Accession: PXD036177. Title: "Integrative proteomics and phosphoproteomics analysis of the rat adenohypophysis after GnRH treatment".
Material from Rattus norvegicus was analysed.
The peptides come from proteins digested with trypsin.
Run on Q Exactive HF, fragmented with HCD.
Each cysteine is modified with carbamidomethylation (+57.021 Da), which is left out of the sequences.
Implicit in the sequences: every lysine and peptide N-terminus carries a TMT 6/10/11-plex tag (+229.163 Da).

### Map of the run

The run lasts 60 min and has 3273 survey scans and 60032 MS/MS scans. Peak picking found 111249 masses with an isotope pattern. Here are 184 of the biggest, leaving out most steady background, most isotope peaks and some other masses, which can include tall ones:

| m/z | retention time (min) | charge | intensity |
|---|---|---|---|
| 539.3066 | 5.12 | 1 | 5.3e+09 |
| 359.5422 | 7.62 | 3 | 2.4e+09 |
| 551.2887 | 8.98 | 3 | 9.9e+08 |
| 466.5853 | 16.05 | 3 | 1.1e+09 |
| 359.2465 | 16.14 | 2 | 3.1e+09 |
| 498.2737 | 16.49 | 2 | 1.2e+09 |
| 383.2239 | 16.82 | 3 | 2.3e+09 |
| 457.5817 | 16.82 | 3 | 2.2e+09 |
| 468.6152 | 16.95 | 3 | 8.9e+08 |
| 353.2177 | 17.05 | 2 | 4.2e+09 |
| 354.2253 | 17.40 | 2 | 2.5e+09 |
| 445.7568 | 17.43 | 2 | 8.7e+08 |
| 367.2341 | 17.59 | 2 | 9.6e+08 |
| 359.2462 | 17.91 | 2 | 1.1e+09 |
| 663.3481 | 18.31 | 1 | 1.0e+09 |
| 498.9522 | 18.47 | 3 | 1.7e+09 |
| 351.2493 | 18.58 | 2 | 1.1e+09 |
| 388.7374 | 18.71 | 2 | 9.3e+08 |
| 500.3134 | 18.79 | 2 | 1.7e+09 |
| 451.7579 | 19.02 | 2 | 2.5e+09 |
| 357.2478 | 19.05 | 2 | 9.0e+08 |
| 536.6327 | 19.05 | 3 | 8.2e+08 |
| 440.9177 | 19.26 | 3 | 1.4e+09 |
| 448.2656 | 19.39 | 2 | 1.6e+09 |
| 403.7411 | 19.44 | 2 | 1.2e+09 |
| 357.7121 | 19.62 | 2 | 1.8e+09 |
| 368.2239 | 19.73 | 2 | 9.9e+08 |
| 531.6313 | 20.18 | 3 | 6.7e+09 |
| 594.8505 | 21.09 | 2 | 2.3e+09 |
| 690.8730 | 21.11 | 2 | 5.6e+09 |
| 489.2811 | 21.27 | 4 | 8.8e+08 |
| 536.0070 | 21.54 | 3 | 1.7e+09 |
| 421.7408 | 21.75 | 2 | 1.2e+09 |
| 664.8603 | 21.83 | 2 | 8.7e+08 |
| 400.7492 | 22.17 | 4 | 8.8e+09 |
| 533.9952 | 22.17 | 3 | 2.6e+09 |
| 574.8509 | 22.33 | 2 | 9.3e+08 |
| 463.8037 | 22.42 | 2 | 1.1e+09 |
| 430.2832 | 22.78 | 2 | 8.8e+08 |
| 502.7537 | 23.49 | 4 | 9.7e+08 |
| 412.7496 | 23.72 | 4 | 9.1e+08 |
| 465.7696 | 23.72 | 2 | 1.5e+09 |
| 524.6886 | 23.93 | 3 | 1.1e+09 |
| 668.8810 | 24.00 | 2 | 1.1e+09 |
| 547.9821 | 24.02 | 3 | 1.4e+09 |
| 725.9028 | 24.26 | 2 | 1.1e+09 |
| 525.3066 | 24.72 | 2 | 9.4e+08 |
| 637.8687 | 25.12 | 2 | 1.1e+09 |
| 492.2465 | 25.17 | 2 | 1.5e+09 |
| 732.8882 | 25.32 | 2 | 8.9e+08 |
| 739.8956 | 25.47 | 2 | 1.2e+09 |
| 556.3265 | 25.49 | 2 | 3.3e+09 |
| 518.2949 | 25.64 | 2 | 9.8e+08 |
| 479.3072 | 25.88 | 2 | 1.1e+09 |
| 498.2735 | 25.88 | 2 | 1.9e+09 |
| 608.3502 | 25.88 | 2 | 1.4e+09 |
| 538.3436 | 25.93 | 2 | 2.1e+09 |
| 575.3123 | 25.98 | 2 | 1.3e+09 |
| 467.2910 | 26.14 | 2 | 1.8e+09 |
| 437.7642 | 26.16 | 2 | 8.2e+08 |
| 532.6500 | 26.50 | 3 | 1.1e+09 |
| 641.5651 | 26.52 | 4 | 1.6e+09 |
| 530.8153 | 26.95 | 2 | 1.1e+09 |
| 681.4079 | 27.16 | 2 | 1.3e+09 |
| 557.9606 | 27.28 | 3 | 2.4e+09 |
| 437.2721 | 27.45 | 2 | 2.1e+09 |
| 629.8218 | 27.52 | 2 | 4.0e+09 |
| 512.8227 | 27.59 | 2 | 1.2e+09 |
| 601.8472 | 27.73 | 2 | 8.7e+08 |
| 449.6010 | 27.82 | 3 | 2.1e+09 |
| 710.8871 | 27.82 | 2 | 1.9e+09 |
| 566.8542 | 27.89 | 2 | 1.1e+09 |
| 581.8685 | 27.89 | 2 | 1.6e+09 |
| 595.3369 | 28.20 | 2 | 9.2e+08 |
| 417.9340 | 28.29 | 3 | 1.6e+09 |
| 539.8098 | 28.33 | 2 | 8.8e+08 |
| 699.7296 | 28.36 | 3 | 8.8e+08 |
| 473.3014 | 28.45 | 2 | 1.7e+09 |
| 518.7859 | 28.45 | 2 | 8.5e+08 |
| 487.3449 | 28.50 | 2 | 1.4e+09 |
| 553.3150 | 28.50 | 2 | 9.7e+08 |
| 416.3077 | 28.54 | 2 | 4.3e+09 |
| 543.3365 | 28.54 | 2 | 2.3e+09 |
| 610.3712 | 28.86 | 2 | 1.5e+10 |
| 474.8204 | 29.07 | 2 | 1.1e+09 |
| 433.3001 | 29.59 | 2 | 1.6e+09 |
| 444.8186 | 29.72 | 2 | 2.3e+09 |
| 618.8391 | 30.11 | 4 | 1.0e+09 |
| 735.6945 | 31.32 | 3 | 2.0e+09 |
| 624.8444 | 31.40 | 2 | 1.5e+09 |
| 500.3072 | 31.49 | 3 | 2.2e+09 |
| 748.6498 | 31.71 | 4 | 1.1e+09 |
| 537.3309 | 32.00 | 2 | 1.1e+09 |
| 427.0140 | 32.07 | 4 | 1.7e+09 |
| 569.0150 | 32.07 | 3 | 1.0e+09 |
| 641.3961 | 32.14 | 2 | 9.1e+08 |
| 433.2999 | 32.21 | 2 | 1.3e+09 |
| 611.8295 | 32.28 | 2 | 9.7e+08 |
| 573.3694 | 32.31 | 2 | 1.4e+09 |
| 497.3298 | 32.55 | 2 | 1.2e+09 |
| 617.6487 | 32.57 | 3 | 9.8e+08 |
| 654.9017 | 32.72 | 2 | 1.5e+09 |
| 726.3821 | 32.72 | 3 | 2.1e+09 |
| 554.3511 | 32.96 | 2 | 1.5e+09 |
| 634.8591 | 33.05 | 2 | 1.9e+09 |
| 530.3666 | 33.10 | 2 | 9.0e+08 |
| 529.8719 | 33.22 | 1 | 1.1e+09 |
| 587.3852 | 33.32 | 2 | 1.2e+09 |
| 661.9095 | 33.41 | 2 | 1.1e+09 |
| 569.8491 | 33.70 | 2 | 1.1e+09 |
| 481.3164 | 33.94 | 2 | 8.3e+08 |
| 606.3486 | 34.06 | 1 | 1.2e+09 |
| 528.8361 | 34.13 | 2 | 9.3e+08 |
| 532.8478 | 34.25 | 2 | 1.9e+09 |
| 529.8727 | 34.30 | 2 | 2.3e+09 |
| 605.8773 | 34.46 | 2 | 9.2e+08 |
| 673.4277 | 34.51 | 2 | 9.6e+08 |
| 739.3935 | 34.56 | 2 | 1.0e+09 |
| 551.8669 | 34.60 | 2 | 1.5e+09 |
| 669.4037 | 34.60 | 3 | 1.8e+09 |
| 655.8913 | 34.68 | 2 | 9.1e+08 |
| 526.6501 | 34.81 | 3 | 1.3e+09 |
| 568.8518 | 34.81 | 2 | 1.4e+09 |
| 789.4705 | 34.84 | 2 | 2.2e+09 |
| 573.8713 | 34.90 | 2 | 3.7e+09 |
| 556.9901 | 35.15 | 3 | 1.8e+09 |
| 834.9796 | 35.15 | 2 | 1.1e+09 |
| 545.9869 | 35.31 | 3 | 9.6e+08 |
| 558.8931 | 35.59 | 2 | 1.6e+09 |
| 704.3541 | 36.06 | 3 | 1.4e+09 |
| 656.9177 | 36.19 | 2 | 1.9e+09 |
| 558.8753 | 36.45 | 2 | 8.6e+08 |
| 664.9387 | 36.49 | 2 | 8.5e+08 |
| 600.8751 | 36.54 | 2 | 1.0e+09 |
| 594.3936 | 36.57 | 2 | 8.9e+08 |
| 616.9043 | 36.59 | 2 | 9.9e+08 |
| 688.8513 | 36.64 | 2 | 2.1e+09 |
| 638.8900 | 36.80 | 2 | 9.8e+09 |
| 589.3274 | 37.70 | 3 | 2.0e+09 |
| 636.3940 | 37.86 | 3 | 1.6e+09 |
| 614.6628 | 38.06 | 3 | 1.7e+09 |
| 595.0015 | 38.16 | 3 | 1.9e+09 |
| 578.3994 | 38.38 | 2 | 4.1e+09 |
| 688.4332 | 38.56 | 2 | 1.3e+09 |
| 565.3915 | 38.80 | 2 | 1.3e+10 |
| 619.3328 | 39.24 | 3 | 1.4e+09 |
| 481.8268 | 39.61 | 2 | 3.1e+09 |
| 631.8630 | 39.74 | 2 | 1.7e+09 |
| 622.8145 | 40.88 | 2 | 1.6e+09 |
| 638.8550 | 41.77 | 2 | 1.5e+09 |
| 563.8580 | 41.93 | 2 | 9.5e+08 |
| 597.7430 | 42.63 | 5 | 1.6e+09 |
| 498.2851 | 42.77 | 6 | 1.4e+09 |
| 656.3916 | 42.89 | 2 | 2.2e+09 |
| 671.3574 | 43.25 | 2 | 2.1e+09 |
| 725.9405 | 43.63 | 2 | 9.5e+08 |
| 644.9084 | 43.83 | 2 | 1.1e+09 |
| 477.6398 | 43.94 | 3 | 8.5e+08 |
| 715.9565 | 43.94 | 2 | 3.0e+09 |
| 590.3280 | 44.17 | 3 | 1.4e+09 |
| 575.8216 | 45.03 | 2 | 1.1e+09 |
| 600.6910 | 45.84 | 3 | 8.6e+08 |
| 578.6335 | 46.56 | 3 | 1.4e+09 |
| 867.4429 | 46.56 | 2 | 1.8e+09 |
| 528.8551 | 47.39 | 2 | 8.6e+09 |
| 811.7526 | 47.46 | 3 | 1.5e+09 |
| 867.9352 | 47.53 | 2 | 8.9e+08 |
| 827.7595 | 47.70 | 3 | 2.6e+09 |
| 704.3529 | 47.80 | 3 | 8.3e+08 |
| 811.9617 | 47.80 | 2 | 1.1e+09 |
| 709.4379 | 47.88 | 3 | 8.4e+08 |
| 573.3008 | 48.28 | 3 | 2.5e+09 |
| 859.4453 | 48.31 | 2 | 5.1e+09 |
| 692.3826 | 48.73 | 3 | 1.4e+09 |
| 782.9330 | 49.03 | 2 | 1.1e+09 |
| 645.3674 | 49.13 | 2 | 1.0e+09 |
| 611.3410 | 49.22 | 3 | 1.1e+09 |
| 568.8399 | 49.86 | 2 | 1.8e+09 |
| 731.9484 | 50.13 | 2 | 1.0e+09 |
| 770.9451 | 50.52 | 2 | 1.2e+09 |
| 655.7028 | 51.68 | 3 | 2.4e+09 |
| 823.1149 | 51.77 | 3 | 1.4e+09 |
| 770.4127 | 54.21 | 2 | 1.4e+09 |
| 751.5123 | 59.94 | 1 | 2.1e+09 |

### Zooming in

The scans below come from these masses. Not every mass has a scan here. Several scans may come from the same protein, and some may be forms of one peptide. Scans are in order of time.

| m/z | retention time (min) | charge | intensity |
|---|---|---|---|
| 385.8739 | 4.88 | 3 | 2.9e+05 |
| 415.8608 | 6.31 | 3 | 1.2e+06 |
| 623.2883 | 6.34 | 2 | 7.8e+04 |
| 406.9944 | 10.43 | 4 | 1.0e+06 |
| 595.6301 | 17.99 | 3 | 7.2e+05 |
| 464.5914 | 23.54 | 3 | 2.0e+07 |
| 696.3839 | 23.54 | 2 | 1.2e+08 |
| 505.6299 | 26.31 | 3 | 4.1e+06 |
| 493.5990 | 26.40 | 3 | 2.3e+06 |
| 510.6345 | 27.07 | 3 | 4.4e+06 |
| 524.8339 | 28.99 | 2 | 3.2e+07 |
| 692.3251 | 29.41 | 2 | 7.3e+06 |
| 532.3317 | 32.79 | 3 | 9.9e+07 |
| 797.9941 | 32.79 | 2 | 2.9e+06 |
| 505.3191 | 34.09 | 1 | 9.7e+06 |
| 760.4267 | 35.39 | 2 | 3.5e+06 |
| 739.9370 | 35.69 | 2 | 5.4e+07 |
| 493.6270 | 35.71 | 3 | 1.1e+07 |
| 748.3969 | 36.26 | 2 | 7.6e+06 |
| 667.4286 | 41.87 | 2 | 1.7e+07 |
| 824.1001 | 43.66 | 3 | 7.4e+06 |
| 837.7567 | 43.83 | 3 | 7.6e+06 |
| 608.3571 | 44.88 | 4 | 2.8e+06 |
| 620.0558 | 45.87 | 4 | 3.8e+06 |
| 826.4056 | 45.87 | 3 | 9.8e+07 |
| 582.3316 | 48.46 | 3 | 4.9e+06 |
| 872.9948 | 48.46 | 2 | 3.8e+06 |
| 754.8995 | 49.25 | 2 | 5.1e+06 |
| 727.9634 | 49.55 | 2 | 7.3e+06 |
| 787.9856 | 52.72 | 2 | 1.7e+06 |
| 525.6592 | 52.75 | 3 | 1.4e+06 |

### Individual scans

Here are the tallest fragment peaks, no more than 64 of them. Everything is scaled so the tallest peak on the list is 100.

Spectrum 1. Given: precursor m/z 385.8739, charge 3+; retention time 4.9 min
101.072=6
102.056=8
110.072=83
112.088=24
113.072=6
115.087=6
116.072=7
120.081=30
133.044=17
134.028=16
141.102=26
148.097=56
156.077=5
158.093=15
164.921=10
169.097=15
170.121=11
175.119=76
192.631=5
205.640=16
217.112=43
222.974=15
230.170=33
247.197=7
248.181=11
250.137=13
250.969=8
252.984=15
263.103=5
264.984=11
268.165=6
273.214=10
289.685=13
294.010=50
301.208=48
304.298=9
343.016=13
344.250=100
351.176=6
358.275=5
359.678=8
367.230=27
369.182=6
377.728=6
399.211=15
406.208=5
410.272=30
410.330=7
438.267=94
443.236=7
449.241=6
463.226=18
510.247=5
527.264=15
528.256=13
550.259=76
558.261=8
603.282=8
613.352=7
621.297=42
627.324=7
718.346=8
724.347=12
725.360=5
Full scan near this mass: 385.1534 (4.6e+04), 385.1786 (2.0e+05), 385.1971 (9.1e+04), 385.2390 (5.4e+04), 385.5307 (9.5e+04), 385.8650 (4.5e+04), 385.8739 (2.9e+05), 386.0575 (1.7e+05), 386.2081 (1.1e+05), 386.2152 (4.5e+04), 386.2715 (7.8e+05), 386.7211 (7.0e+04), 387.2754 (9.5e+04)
Candidates: {"AHPASGGSSR": "secure, 99%"}
Fragment ions:
110.072,imm. H
112.088,imm. R-NH3
141.102,int PA-CO
158.093,y1-NH3
169.097,int PA
175.119,y1
230.170,intact tag
268.165,b3^2+
273.214,a1
301.208,b1
359.678,y8^2+
406.208,y4
410.272,a2
438.267,b2
463.226,y5
550.259,y6
603.282,y7-H2O
621.297,y7
718.346,y8

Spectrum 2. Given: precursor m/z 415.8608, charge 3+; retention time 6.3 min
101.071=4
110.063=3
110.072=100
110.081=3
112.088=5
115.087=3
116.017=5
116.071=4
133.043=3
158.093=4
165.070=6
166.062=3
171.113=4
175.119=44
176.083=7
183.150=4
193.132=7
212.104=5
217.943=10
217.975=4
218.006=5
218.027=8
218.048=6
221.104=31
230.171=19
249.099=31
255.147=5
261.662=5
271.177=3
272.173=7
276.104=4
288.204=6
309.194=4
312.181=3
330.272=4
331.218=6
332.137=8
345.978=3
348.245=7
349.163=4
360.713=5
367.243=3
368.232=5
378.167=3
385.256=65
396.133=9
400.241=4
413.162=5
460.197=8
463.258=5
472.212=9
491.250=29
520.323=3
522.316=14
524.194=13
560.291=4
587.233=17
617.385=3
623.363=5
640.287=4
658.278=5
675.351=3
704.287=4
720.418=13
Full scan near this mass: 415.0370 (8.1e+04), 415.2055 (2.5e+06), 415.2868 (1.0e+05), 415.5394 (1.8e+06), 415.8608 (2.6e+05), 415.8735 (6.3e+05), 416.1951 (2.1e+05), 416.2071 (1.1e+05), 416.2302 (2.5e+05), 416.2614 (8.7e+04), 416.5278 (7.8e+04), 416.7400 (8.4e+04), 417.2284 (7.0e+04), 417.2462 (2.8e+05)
Candidates: {"TCPADCHR": "secure, 99%"}
Fragment ions:
110.072,imm. H
112.088,imm. R-NH3
133.043,imm. C(cam)
158.093,y1-NH3
175.119,y1
230.171,intact tag
312.181,y2
331.218,b1
378.167,y6^2+
463.258,a2
472.212,y3
491.250,b2
587.233,y4
658.278,y5

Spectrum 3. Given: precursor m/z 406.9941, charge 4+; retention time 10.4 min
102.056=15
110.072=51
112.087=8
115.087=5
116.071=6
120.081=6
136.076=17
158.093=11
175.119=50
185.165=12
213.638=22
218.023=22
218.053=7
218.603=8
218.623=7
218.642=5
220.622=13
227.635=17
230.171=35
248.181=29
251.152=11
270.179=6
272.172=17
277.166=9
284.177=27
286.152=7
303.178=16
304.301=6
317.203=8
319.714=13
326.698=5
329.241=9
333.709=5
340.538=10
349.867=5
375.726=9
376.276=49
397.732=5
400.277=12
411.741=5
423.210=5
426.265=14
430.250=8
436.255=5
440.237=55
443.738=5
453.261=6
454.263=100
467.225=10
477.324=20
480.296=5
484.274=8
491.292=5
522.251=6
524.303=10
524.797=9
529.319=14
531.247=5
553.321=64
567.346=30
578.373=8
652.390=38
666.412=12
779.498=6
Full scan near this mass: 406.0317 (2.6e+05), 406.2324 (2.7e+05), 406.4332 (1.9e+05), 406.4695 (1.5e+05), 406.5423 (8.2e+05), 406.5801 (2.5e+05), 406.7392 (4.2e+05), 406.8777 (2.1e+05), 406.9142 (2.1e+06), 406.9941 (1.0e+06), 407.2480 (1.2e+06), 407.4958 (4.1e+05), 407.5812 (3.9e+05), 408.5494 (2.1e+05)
Candidates: {"VAEHRPQTTK": "secure, 99%"}
Fragment ions:
102.056,imm. E
110.072,imm. H
112.087,imm. R-NH3
230.171,intact tag
329.241,b1
349.867,b7^3+
376.276,y1
400.277,b2
411.741,b5^2+
477.324,y2
480.296,y6^2+
524.303,b7^2+
529.319,b3
578.373,y3
Probably co-isolated: SHLVIHQR (3+), giving y1 175.119, y2 303.178, y3 440.237, b2 454.263, y4 553.321, b3 567.346, y5 652.390, b4 666.412, b5 779.498

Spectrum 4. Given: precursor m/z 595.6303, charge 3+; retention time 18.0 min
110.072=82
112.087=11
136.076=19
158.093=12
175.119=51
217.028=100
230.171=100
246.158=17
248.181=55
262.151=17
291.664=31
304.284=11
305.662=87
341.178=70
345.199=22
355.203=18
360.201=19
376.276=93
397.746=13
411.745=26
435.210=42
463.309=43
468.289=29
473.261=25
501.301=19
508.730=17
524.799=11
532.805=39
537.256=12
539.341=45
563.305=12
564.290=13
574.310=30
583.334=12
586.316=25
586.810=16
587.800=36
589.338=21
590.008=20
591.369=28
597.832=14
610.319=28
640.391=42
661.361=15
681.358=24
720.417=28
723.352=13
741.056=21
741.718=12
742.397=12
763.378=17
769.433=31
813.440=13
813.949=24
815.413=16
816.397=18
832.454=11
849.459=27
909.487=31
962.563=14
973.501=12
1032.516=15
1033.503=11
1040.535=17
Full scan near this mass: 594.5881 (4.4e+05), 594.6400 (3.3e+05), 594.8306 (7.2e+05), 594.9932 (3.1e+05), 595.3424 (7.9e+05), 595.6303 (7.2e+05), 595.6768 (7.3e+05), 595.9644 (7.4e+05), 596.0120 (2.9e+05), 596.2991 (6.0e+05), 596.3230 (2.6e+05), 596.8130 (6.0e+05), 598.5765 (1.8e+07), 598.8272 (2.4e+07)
Candidates: {"DQHAMGM[Oxidation]ETYK": "probable, 95%"}
Fragment ions:
110.072,imm. H
136.076,imm. Y
230.171,intact tag
305.662,b3^2+
341.178,b4^2+
345.199,b1
376.276,y1
435.210,b6^2+
473.261,b2
508.730,b7^2+
539.341,y2
610.319,b3
640.391,y3
681.358,b4
769.433,y4
909.487,y6-CH4SO
973.501,y6
1040.535,y7-CH4SO

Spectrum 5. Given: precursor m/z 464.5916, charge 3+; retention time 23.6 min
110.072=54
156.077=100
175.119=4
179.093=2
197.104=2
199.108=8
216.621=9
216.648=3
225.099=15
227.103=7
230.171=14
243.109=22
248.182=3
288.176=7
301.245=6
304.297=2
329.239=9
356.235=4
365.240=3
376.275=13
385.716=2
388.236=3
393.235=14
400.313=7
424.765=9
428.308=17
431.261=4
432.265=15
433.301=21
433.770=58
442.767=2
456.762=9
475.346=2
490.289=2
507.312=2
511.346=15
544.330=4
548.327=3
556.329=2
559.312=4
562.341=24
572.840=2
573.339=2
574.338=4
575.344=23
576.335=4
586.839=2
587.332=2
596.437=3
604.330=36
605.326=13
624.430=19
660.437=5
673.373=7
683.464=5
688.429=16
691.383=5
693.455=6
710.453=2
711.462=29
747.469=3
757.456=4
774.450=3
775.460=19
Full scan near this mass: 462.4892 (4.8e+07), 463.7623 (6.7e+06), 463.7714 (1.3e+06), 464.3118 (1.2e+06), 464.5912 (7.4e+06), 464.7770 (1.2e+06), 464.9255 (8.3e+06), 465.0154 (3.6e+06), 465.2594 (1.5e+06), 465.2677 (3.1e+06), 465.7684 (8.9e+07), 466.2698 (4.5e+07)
Candidates: {"YPNPEEGK": "secure, 99%"}
Fragment ions:
230.171,intact tag
365.240,a1
376.275,y1
385.716,y5-H2O^2+
393.235,b1
433.301,y2
490.289,b2
544.330,y3-H2O
562.341,y3
576.335,a3
604.330,b3
673.373,y4-H2O
691.383,y4

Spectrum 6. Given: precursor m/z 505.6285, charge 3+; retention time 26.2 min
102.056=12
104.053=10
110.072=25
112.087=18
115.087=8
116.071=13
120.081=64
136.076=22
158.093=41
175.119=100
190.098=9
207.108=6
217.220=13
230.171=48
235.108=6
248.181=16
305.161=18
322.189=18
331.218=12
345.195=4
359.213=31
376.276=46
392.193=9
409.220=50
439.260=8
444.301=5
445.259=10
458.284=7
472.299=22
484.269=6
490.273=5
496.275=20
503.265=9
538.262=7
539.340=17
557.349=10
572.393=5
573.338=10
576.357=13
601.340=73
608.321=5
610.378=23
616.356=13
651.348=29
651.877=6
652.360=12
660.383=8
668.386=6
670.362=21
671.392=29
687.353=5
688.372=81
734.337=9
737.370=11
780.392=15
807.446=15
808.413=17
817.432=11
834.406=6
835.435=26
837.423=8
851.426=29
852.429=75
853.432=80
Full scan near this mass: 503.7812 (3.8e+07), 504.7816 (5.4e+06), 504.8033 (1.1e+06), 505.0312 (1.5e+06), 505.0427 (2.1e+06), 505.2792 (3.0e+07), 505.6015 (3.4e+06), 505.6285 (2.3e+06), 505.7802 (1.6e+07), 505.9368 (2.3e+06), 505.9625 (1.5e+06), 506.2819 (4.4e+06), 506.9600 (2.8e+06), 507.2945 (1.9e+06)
Candidates: {"DIVNPHAYK": "probable, 90%"}
Fragment ions:
110.072,imm. H
136.076,imm. Y
230.171,intact tag
345.195,b1
376.276,y1
458.284,b2
539.340,y2
557.349,b3
610.378,y3
671.392,b4

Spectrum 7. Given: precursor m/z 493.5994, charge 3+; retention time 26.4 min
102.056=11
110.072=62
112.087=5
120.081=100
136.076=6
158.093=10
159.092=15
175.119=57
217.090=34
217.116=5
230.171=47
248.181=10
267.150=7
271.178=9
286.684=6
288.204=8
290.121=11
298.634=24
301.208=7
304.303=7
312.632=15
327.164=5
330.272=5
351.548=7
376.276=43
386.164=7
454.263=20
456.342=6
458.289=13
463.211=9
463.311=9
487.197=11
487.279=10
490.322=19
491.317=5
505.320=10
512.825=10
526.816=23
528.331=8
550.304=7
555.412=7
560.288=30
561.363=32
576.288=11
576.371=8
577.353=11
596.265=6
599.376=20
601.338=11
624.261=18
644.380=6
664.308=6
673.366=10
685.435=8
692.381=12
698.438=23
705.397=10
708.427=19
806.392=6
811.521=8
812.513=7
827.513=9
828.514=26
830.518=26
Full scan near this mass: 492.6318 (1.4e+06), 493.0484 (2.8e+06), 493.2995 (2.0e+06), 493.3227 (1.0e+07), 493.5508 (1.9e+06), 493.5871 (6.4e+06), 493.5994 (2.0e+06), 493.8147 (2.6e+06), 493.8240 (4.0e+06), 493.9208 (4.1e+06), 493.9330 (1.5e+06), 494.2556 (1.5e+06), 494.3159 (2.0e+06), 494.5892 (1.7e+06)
Candidates: {"SHFWDNSK": "secure, 99%"}
Fragment ions:
110.072,imm. H
120.081,imm. F
159.092,imm. W
230.171,intact tag
376.276,y1
454.263,b2
463.311,y2
577.353,y3
601.338,b3
692.381,y4

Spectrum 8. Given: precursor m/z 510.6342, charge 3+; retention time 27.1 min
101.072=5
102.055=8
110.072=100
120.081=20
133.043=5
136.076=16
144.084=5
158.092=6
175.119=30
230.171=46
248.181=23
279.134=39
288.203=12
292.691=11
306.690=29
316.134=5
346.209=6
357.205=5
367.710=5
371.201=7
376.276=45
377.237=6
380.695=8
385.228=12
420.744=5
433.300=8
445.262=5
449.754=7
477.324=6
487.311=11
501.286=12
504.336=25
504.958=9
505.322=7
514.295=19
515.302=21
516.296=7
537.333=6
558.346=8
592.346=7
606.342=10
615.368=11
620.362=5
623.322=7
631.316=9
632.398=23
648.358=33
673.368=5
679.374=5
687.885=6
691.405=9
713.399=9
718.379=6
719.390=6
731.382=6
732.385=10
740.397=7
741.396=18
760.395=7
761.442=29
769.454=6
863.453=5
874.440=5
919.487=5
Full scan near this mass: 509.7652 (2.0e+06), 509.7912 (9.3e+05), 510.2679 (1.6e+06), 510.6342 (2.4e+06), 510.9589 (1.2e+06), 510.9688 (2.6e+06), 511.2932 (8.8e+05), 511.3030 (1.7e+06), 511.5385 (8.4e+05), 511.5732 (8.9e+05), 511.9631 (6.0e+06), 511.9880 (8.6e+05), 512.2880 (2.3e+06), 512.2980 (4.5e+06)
Candidates: {"AEAFLHQQK": "secure, 99%"}
Fragment ions:
101.072,imm. Q
102.055,imm. E
110.072,imm. H
120.081,imm. F
230.171,intact tag
376.276,y1
385.228,y4^2+
449.754,b6^2+
487.311,y2-NH3
501.286,b3
504.336,y2
504.958,parent-NH3^3+
515.302,y6^2+
606.342,y8-H2O^2+
615.368,y3-NH3
620.362,a4
632.398,y3
648.358,b4
761.442,b5
769.454,y4

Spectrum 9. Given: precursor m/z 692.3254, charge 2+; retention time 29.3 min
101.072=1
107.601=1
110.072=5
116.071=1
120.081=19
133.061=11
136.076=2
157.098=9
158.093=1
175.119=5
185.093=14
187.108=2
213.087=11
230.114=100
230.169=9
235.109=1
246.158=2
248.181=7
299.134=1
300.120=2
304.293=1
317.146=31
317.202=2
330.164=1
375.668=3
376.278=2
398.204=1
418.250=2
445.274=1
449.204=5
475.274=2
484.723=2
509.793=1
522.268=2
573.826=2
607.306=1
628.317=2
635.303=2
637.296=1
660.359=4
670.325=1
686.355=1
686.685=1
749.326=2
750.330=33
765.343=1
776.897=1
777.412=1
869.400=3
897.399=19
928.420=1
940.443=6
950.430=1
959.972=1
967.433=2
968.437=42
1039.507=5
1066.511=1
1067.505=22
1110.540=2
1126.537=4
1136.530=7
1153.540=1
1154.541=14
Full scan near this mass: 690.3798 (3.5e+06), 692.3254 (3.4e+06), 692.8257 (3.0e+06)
Candidates: {"STGCDFAVSPN": "secure, 99%"}
Fragment ions:
120.081,imm. F
133.061,y1
157.098,int SP-CO
185.093,int SP
187.108,int VS
213.087,y2-NH3
230.114,y2
230.169,intact tag
299.134,y3-H2O
300.120,y3-NH3
317.146,y3
317.202,b1
398.204,y4-H2O
418.250,b2
475.274,b3
607.306,a4
635.303,b4
750.330,b5
869.400,a6
897.399,b6
940.443,a7
950.430,b7-H2O
968.437,b7
1039.507,a8
1067.505,b8
1126.537,a9
1136.530,b9-H2O
1154.541,b9

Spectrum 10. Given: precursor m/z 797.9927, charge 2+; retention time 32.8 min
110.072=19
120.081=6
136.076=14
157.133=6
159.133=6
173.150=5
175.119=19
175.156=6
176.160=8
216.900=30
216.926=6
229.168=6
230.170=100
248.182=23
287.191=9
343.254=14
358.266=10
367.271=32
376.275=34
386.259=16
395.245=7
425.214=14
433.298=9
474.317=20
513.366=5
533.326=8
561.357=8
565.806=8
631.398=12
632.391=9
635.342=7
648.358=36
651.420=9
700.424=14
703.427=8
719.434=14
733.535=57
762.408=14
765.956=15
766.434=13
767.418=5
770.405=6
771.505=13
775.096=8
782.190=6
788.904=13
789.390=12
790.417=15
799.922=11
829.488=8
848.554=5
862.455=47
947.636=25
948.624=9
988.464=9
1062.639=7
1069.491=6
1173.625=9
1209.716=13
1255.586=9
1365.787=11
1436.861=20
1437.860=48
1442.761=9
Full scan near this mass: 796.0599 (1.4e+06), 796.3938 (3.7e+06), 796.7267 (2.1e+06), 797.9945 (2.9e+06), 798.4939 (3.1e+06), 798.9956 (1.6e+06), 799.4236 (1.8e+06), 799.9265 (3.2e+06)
Candidates: {"GVFDVDKK": "secure, 99%"}
Fragment ions:
120.081,imm. F
230.170,intact tag
287.191,b1
358.266,a2
376.275,y1
386.259,b2
474.317,y4^2+
533.326,b3
648.358,b4
733.535,y2
848.554,y3
862.455,b6
947.636,y4
1062.639,y5
1209.716,y6

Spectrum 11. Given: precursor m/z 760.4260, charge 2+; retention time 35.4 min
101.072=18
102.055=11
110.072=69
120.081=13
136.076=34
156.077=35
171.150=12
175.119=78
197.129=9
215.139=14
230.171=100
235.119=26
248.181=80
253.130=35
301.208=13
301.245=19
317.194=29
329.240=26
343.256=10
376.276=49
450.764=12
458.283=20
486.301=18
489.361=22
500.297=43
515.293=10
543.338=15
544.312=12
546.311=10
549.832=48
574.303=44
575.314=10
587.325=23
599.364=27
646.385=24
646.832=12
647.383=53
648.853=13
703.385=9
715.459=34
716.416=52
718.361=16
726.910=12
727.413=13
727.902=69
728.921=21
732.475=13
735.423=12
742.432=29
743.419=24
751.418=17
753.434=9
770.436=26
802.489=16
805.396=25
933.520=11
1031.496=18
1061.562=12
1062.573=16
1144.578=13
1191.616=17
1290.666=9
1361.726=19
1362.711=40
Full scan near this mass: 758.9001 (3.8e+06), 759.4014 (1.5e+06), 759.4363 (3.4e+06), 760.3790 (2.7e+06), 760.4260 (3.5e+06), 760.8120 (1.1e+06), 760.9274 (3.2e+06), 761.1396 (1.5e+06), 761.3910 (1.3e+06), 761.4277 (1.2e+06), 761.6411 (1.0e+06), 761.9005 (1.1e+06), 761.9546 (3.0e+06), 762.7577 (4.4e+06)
Candidates: {"VEEMSPELK": "secure, 99%"}
Fragment ions:
102.055,imm. E
230.171,intact tag
301.245,a1
329.240,b1
376.276,y1
458.283,b2
489.361,y2
587.325,b3
715.459,y4
718.361,b4
751.418,parent-H2O^2+
802.489,y5
805.396,b5
1031.496,b7
1062.573,y7
1144.578,b8
1191.616,y8

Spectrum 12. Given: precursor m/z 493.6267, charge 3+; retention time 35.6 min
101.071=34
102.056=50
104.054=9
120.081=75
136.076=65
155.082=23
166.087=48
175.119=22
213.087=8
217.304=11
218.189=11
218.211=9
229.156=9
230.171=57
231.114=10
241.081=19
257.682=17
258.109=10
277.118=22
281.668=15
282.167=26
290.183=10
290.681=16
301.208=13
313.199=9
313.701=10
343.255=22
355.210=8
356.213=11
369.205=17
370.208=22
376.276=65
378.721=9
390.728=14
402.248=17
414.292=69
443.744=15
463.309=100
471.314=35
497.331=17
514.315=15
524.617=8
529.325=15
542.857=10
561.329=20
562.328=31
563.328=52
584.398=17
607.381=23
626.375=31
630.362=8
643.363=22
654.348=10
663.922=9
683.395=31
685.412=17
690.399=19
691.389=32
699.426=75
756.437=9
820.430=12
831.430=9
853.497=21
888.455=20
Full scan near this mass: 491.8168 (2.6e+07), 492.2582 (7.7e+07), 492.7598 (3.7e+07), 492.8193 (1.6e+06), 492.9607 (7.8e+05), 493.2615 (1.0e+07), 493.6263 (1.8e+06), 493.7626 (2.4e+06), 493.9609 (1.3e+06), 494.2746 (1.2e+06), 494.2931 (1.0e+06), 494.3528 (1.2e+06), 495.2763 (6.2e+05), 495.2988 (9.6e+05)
Candidates: {"AIGIDPGYSK": "secure, 99%"}
Fragment ions:
136.076,imm. Y
230.171,intact tag
301.208,b1
376.276,y1
390.728,y5^2+
414.292,b2
463.309,y2
471.314,b3
584.398,b4
626.375,y3
683.395,y4
699.426,b5
853.497,b7

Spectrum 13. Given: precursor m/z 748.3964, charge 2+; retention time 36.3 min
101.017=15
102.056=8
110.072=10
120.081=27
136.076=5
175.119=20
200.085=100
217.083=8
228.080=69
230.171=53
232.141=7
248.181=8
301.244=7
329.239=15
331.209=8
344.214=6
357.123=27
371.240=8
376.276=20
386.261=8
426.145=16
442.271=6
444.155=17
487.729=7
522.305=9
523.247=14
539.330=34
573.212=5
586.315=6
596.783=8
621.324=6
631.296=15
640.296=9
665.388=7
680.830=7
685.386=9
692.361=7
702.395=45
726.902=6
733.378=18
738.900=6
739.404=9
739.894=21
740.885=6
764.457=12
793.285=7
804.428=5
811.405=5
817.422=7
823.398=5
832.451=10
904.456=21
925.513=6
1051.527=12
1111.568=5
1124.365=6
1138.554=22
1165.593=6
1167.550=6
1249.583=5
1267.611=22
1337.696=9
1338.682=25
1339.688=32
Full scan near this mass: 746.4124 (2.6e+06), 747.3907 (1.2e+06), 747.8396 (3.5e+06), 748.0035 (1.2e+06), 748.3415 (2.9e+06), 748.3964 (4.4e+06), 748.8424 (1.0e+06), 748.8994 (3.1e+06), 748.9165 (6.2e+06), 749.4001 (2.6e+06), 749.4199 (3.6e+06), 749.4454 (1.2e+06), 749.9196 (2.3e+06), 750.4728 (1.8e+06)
Candidates: {"NNQVFFGEVGR": "probable, 90%"}
Fragment ions:
102.056,imm. E
120.081,imm. F
175.119,y1
230.171,intact tag
232.141,y2
331.209,y3
344.214,b1
586.315,b3
685.386,b4
811.405,y7
832.451,b5
1165.593,b8

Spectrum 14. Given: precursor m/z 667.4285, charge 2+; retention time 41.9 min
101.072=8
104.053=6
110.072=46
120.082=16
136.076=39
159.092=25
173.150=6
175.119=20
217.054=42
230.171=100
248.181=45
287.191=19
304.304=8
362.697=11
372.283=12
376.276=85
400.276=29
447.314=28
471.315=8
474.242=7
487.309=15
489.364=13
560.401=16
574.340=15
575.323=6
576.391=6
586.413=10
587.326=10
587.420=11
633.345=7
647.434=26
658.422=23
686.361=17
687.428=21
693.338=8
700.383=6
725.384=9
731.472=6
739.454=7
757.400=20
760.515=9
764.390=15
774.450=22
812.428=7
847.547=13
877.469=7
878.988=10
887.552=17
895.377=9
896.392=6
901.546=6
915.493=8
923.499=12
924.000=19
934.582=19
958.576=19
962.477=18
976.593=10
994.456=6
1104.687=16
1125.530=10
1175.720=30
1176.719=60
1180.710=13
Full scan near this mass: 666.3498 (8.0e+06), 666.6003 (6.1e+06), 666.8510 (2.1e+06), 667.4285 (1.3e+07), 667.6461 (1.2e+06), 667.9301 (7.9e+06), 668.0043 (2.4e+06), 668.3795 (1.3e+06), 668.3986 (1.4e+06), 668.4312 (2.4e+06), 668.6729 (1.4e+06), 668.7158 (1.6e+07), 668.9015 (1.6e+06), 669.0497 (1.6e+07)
Candidates: {"GLSSLSLAK": "secure, 99%"}
Fragment ions:
230.171,intact tag
287.191,b1
372.283,a2
376.276,y1
400.276,b2
447.314,y2
487.309,b3
560.401,y3
574.340,b4
647.434,y4
658.422,parent-H2O^2+
687.428,b5
760.515,y5
774.450,b6
847.547,y6
887.552,b7
934.582,y7
958.576,b8

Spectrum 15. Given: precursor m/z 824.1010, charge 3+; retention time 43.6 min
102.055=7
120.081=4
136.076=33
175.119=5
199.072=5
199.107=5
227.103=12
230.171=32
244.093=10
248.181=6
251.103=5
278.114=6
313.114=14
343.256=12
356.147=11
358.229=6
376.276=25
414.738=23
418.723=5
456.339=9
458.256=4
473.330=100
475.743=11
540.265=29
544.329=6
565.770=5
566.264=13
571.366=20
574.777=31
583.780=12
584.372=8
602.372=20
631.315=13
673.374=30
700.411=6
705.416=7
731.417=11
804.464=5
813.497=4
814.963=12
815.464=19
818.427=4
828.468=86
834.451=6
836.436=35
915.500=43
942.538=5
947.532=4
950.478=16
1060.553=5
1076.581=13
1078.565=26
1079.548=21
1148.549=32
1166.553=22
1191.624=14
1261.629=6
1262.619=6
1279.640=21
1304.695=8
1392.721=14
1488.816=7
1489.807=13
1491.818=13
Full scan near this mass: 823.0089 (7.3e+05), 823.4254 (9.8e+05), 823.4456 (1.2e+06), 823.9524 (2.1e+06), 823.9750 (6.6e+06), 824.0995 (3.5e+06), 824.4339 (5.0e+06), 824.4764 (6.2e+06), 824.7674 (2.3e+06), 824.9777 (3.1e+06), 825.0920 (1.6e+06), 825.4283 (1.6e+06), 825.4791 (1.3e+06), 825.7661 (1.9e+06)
Candidates: {"VTNEYNESLLYSPEEPK": "secure, 99%"}
Fragment ions:
102.055,imm. E
136.076,imm. Y
199.107,int PE-CO
227.103,int PE
230.171,intact tag
244.093,int NE
251.103,int YS
278.114,int YN
356.147,int PEE
376.276,y1
414.738,y5^2+
458.256,y6^2+
473.330,y2
544.329,b3
602.372,y3
673.374,b4
731.417,y4
818.427,parent-NH3^3+
828.468,y5
836.436,b5
915.500,y6
950.478,b6
1060.553,y7-H2O
1078.565,y7
1148.549,b8-H2O
1166.553,b8
1261.629,b9-H2O
1262.619,b9-NH3
1279.640,b9
1392.721,b10
Probably co-isolated: LIDELENSQK (2+), giving b2 456.339, b3 571.366, b4 700.411, y4 705.416, b5 813.497, y5 834.451, b6 942.538, y6 947.532, y7 1076.581, y9 1304.695

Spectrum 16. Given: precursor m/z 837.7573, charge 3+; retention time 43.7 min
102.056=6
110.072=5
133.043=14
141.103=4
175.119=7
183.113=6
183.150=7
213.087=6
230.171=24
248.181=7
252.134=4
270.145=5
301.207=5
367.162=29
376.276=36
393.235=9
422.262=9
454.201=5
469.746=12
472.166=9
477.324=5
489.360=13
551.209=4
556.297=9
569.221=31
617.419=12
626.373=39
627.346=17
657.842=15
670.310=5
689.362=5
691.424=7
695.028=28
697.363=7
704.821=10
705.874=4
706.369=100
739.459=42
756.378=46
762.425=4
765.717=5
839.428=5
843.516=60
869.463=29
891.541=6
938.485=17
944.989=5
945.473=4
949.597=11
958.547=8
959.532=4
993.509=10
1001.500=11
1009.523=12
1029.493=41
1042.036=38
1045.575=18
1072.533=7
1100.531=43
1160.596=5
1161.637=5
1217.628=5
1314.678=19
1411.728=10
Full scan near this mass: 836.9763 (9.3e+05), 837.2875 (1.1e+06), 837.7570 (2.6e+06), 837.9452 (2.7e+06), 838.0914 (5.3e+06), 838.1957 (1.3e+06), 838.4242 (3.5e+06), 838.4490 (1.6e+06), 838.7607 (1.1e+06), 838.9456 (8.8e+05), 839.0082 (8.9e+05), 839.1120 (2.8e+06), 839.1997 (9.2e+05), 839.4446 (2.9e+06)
Candidates: {"YYAELCAPPGN[Deamidated]SDPEQLK": "secure, 98%"}
Fragment ions:
102.056,imm. E
133.043,imm. C(cam)
213.087,int DP
230.171,intact tag
252.134,int PPG
367.162,int PPGN[Deamidated]
376.276,y1
393.235,b1
422.262,y5^2+
472.166,int PGN[Deamidated]SD
489.360,y2
556.297,b2
569.221,int PPGN[Deamidated]SD
617.419,y3
657.842,y10^2+
697.363,y11-H2O^2+
706.369,y11^2+
756.378,b4
843.516,y5
869.463,b5
958.547,y6
1001.500,a6
1029.493,b6
1045.575,y7
1072.533,a7
1100.531,b7
1160.596,y8
1217.628,y9
1314.678,y10
1411.728,y11

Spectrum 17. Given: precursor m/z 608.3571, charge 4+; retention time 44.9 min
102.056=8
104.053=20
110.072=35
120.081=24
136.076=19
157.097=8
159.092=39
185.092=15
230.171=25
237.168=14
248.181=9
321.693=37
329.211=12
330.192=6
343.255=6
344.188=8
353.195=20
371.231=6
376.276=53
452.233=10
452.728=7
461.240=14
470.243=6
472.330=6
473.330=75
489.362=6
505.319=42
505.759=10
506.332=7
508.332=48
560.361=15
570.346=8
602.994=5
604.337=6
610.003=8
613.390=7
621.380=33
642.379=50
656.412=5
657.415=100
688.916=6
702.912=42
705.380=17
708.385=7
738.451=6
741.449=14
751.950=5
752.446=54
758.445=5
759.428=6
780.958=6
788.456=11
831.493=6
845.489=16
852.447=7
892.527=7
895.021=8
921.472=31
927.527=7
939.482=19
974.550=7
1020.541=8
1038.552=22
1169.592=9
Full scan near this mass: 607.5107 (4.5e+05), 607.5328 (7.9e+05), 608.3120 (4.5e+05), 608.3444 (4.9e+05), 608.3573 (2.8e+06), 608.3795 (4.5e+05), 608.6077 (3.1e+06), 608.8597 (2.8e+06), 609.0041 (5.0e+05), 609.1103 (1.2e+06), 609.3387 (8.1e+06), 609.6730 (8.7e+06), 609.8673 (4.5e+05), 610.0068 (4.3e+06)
Candidates: {"LSLKDPEYVWVHEK": "secure, 99%"}
Fragment ions:
102.056,imm. E
110.072,imm. H
136.076,imm. Y
159.092,imm. W
230.171,intact tag
321.693,y3^2+
343.255,b1
371.231,y4^2+
376.276,y1
505.319,y2
508.332,b5^2+
570.346,int KDP
621.380,b7^2+
642.379,y3
702.912,b8^2+
708.385,y9^2+
741.449,y4
752.446,b9^2+
845.489,b10^2+
895.021,b11^2+
927.527,y5
Probably co-isolated: IM[Oxidation]NTFSVMPSPK (3+), giving y2 473.330, y3 560.361, b3 604.337, y4 657.415, b4 705.380, y5 788.456, b5 852.447, b6 939.482, y7 974.550, b7 1038.552, b8 1169.592

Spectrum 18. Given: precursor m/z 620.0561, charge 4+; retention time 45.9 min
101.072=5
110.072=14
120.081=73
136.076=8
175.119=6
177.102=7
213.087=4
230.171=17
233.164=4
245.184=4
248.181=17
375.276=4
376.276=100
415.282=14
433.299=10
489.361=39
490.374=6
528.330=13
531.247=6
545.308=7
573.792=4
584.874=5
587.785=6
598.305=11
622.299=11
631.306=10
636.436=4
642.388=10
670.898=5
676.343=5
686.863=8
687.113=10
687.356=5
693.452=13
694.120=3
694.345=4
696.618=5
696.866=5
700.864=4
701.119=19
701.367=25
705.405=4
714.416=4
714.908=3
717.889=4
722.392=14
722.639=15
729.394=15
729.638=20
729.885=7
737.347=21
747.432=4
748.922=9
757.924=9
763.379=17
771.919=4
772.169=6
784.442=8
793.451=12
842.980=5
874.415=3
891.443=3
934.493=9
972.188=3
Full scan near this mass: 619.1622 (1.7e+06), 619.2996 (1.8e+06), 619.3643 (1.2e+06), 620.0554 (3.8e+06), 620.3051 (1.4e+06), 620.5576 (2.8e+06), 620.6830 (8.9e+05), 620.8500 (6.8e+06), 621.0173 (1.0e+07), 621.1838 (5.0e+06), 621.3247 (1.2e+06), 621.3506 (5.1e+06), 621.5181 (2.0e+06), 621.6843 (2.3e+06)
Candidates: {"IFCCHGGLSPDLQSMEQIR": "secure, 99%"}
Fragment ions:
101.072,imm. Q
110.072,imm. H
120.081,imm. F
175.119,y1
230.171,intact tag
531.247,b7^2+
545.308,y4
587.785,b8^2+
622.299,b9-H2O^2+
631.306,b9^2+
676.343,y5
737.347,b11^2+
763.379,y6
874.415,y7-NH3
891.443,y7

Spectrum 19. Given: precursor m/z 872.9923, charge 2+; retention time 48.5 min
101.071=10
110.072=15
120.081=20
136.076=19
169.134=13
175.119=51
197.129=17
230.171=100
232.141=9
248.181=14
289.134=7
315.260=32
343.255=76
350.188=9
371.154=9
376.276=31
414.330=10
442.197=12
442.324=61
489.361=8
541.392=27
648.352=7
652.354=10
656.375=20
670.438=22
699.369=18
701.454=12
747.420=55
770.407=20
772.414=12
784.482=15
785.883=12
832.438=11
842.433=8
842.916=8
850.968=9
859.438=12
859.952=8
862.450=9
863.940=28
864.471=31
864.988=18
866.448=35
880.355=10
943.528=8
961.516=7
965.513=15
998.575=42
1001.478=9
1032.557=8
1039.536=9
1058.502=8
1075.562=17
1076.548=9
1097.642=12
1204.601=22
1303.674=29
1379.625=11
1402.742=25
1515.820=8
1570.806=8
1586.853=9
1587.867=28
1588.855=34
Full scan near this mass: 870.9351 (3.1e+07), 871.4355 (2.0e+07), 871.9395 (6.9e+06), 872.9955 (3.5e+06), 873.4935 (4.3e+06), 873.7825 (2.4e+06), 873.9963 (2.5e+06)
Candidates: {"LVVENVDVLTQMR": "probable, 90%"}
Fragment ions:
101.071,imm. Q
175.119,y1
230.171,intact tag
289.134,y2-NH3
315.260,a1
343.255,b1
414.330,a2
442.324,b2
541.392,b3
648.352,y5
670.438,b4
747.420,y6
784.482,b5
862.450,y7
961.516,y8
998.575,b7
1075.562,y9
1097.642,b8
1204.601,y10
1303.674,y11
1402.742,y12

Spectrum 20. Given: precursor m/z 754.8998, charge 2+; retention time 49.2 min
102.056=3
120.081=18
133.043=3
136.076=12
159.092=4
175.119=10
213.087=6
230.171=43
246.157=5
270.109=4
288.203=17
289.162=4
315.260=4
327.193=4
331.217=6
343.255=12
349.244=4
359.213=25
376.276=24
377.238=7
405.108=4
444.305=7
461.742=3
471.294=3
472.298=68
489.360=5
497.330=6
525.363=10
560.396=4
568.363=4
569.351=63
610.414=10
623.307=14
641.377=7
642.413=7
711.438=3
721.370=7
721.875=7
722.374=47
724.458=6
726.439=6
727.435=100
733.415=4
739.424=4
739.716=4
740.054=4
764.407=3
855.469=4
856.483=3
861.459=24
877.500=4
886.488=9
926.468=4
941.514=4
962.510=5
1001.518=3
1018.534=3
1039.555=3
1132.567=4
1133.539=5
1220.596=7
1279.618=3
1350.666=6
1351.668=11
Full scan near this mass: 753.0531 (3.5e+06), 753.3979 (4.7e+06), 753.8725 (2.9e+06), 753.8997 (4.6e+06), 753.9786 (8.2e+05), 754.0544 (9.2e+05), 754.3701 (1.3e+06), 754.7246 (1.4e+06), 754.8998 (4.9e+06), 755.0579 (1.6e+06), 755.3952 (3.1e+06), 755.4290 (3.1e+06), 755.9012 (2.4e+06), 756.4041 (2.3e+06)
Candidates: {"FMDFSFEK": "probable, 90%"}
Fragment ions:
102.056,imm. E
120.081,imm. F
230.171,intact tag
349.244,a1
376.276,y1
377.238,b1
623.307,b3
739.424,y4
886.488,y5
1001.518,y6
1132.567,y7
1133.539,b7

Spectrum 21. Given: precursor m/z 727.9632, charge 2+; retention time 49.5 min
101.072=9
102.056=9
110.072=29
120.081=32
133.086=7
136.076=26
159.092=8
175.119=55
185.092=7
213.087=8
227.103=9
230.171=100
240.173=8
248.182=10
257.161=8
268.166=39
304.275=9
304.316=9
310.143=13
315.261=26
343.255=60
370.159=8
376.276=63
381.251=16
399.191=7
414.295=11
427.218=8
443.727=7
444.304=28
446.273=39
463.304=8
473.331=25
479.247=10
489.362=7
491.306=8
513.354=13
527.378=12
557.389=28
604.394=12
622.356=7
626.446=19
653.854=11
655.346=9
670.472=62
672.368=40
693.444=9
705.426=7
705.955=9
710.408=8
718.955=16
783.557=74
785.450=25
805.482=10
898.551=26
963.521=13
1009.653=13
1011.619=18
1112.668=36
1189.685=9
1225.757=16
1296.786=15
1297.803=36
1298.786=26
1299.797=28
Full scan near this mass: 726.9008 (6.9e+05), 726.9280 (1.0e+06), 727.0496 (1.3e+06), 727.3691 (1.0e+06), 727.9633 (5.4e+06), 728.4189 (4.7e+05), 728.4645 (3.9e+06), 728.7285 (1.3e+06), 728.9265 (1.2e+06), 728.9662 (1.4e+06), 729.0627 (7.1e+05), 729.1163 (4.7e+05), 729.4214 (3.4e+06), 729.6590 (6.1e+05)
Candidates: {"LTLLIPETAVR": "secure, 99%"}
Fragment ions:
102.056,imm. E
175.119,y1
227.103,int PE
230.171,intact tag
257.161,y2-NH3
315.261,a1
343.255,b1
399.191,int PETA
444.304,b2
446.273,y4
557.389,b3
655.346,y6-NH3
670.472,b4
672.368,y6
718.955,parent-H2O^2+
783.557,b5
785.450,y7
898.551,y8
1009.653,b7
1011.619,y9
1112.668,y10

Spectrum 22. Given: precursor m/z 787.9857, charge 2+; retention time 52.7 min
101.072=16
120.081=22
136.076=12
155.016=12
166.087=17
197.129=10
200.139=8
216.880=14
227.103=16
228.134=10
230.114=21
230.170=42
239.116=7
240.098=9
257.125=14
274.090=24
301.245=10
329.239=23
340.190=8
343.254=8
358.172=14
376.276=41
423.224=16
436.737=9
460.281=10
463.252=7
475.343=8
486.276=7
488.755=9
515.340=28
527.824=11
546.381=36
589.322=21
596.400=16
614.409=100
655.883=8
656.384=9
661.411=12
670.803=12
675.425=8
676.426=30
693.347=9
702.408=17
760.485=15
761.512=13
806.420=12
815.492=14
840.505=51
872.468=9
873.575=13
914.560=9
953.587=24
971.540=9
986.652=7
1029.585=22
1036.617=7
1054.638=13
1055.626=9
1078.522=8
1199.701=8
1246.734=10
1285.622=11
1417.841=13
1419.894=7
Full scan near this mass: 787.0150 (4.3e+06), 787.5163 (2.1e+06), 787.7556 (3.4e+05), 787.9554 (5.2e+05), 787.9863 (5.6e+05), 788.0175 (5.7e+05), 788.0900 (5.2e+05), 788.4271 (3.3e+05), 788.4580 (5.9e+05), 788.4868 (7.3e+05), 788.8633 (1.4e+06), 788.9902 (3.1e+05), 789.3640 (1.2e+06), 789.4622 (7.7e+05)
Candidates: {"VMEIIVDAVK": "secure, 99%"}
Fragment ions:
230.170,intact tag
301.245,a1
329.239,b1
376.276,y1
460.281,b2
475.343,y2
546.381,y3
589.322,b3
661.411,y4
702.408,b4
760.485,y5
815.492,b5
873.575,y6
914.560,b6
986.652,y7
1029.585,b7
1199.701,b9
1246.734,y9

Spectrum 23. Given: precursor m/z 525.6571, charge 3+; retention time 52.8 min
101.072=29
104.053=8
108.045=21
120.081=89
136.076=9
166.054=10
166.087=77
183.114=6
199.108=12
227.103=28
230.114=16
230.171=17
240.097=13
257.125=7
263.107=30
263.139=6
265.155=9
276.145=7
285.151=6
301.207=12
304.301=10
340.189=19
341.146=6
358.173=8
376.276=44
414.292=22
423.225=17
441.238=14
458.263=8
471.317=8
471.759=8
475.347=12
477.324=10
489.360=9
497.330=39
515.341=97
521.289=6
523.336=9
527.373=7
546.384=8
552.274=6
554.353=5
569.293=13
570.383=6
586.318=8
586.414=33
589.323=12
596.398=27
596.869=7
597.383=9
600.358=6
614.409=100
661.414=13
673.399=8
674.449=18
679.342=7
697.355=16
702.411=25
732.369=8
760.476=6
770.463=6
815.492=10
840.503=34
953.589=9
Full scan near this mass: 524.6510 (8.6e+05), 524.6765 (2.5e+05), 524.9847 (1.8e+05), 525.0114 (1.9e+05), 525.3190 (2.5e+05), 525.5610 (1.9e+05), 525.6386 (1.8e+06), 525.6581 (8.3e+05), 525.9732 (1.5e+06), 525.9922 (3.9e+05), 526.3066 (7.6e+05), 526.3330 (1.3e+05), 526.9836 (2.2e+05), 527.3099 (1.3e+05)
Same neutral mass as scan 22, at another charge and at about the same time. Shared peaks include that scan's b3, b4, b5, y1, y2, y3, y4 and y5.
Candidates: {"VMEIIVDAVK": "probable, 90%"}
Fragment ions:
104.053,imm. M
230.171,intact tag
376.276,y1
475.347,y2
546.384,y3
589.323,b3
661.414,y4
702.411,b4
760.476,y5
815.492,b5

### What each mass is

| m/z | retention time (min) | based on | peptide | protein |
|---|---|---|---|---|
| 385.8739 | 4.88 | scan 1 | AHPASGGSSR | Pgm2 |
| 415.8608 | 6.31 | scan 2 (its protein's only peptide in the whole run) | TCPADCHR | Tnxb (rests on one peptide) |
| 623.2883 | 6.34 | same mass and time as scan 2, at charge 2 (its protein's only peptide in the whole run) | TCPADCHR | Tnxb (rests on one peptide) |
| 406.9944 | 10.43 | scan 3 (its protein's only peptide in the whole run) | VAEHRPQTTK | Ano1 (rests on one peptide) |
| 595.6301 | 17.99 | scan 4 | DQHAMGM[Oxidation]ETYK | Usp34 |
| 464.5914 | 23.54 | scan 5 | YPNPEEGK | Pgm2 |
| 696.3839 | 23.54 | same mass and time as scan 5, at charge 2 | YPNPEEGK | Pgm2 |
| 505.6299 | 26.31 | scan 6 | DIVNPHAYK | Usp34 |
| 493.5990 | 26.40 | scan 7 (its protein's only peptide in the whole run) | SHFWDNSK | Ext1 (rests on one peptide) |
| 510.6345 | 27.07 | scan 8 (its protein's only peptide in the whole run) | AEAFLHQQK | N4bp2 (rests on one peptide) |
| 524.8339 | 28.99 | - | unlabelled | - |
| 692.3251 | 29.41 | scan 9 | STGCDFAVSPN | Oxct1 |
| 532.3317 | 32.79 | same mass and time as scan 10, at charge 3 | GVFDVDKK | Oxct1 |
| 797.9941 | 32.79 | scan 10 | GVFDVDKK | Oxct1 |
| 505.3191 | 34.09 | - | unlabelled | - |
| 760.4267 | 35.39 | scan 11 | VEEMSPELK | Usp34 |
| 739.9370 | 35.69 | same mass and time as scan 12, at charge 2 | AIGIDPGYSK | Sgta |
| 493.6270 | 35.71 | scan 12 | AIGIDPGYSK | Sgta |
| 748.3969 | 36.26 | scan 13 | NNQVFFGEVGR | Miga2 |
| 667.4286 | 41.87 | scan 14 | GLSSLSLAK | Arhgef2 |
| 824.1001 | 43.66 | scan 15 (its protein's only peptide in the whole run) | VTNEYNESLLYSPEEPK | Nadk2 (rests on one peptide) |
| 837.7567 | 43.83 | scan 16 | YYAELCAPPGN[Deamidated]SDPEQLK | Pgm2 |
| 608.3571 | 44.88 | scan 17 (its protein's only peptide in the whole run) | LSLKDPEYVWVHEK | Ddx10 (rests on one peptide) |
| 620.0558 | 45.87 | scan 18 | IFCCHGGLSPDLQSMEQIR | Ppp1ca (or a close relative) |
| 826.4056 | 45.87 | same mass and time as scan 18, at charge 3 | IFCCHGGLSPDLQSMEQIR | Ppp1ca (or a close relative) |
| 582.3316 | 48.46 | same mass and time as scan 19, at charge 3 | LVVENVDVLTQMR | Nckap1 |
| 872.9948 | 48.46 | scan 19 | LVVENVDVLTQMR | Nckap1 |
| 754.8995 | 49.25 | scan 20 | FMDFSFEK | Usp34 |
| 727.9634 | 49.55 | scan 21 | LTLLIPETAVR | Usp34 |
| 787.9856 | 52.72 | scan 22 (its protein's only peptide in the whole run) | VMEIIVDAVK | Rrm2b (rests on one peptide) |
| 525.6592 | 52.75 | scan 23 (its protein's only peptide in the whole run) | VMEIIVDAVK | Rrm2b (rests on one peptide) |

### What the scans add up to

- Scans 1, 5 and 16: 3 peptides of Phosphoglucomutase 2 (Pgm2, F7FLB2). These scans cover residues 140-149, 324-331 and 599-616 of its 643 residues.
- Scans 4, 6, 11, 20 and 21: 5 peptides of Ubiquitin carboxyl-terminal hydrolase 34 (Usp34, A0A8I5ZVK3). These scans cover residues 1081-1091, 1701-1711, 2031-2039, 2212-2220 and 2261-2268 of its 3583 residues.
- Scans 9 and 10: 2 peptides of Succinyl-CoA:3-ketoacid coenzyme A transferase 1, mitochondrial (Oxct1, B2GV06). These scans cover residues 474-481 and 501-511 of its 520 residues.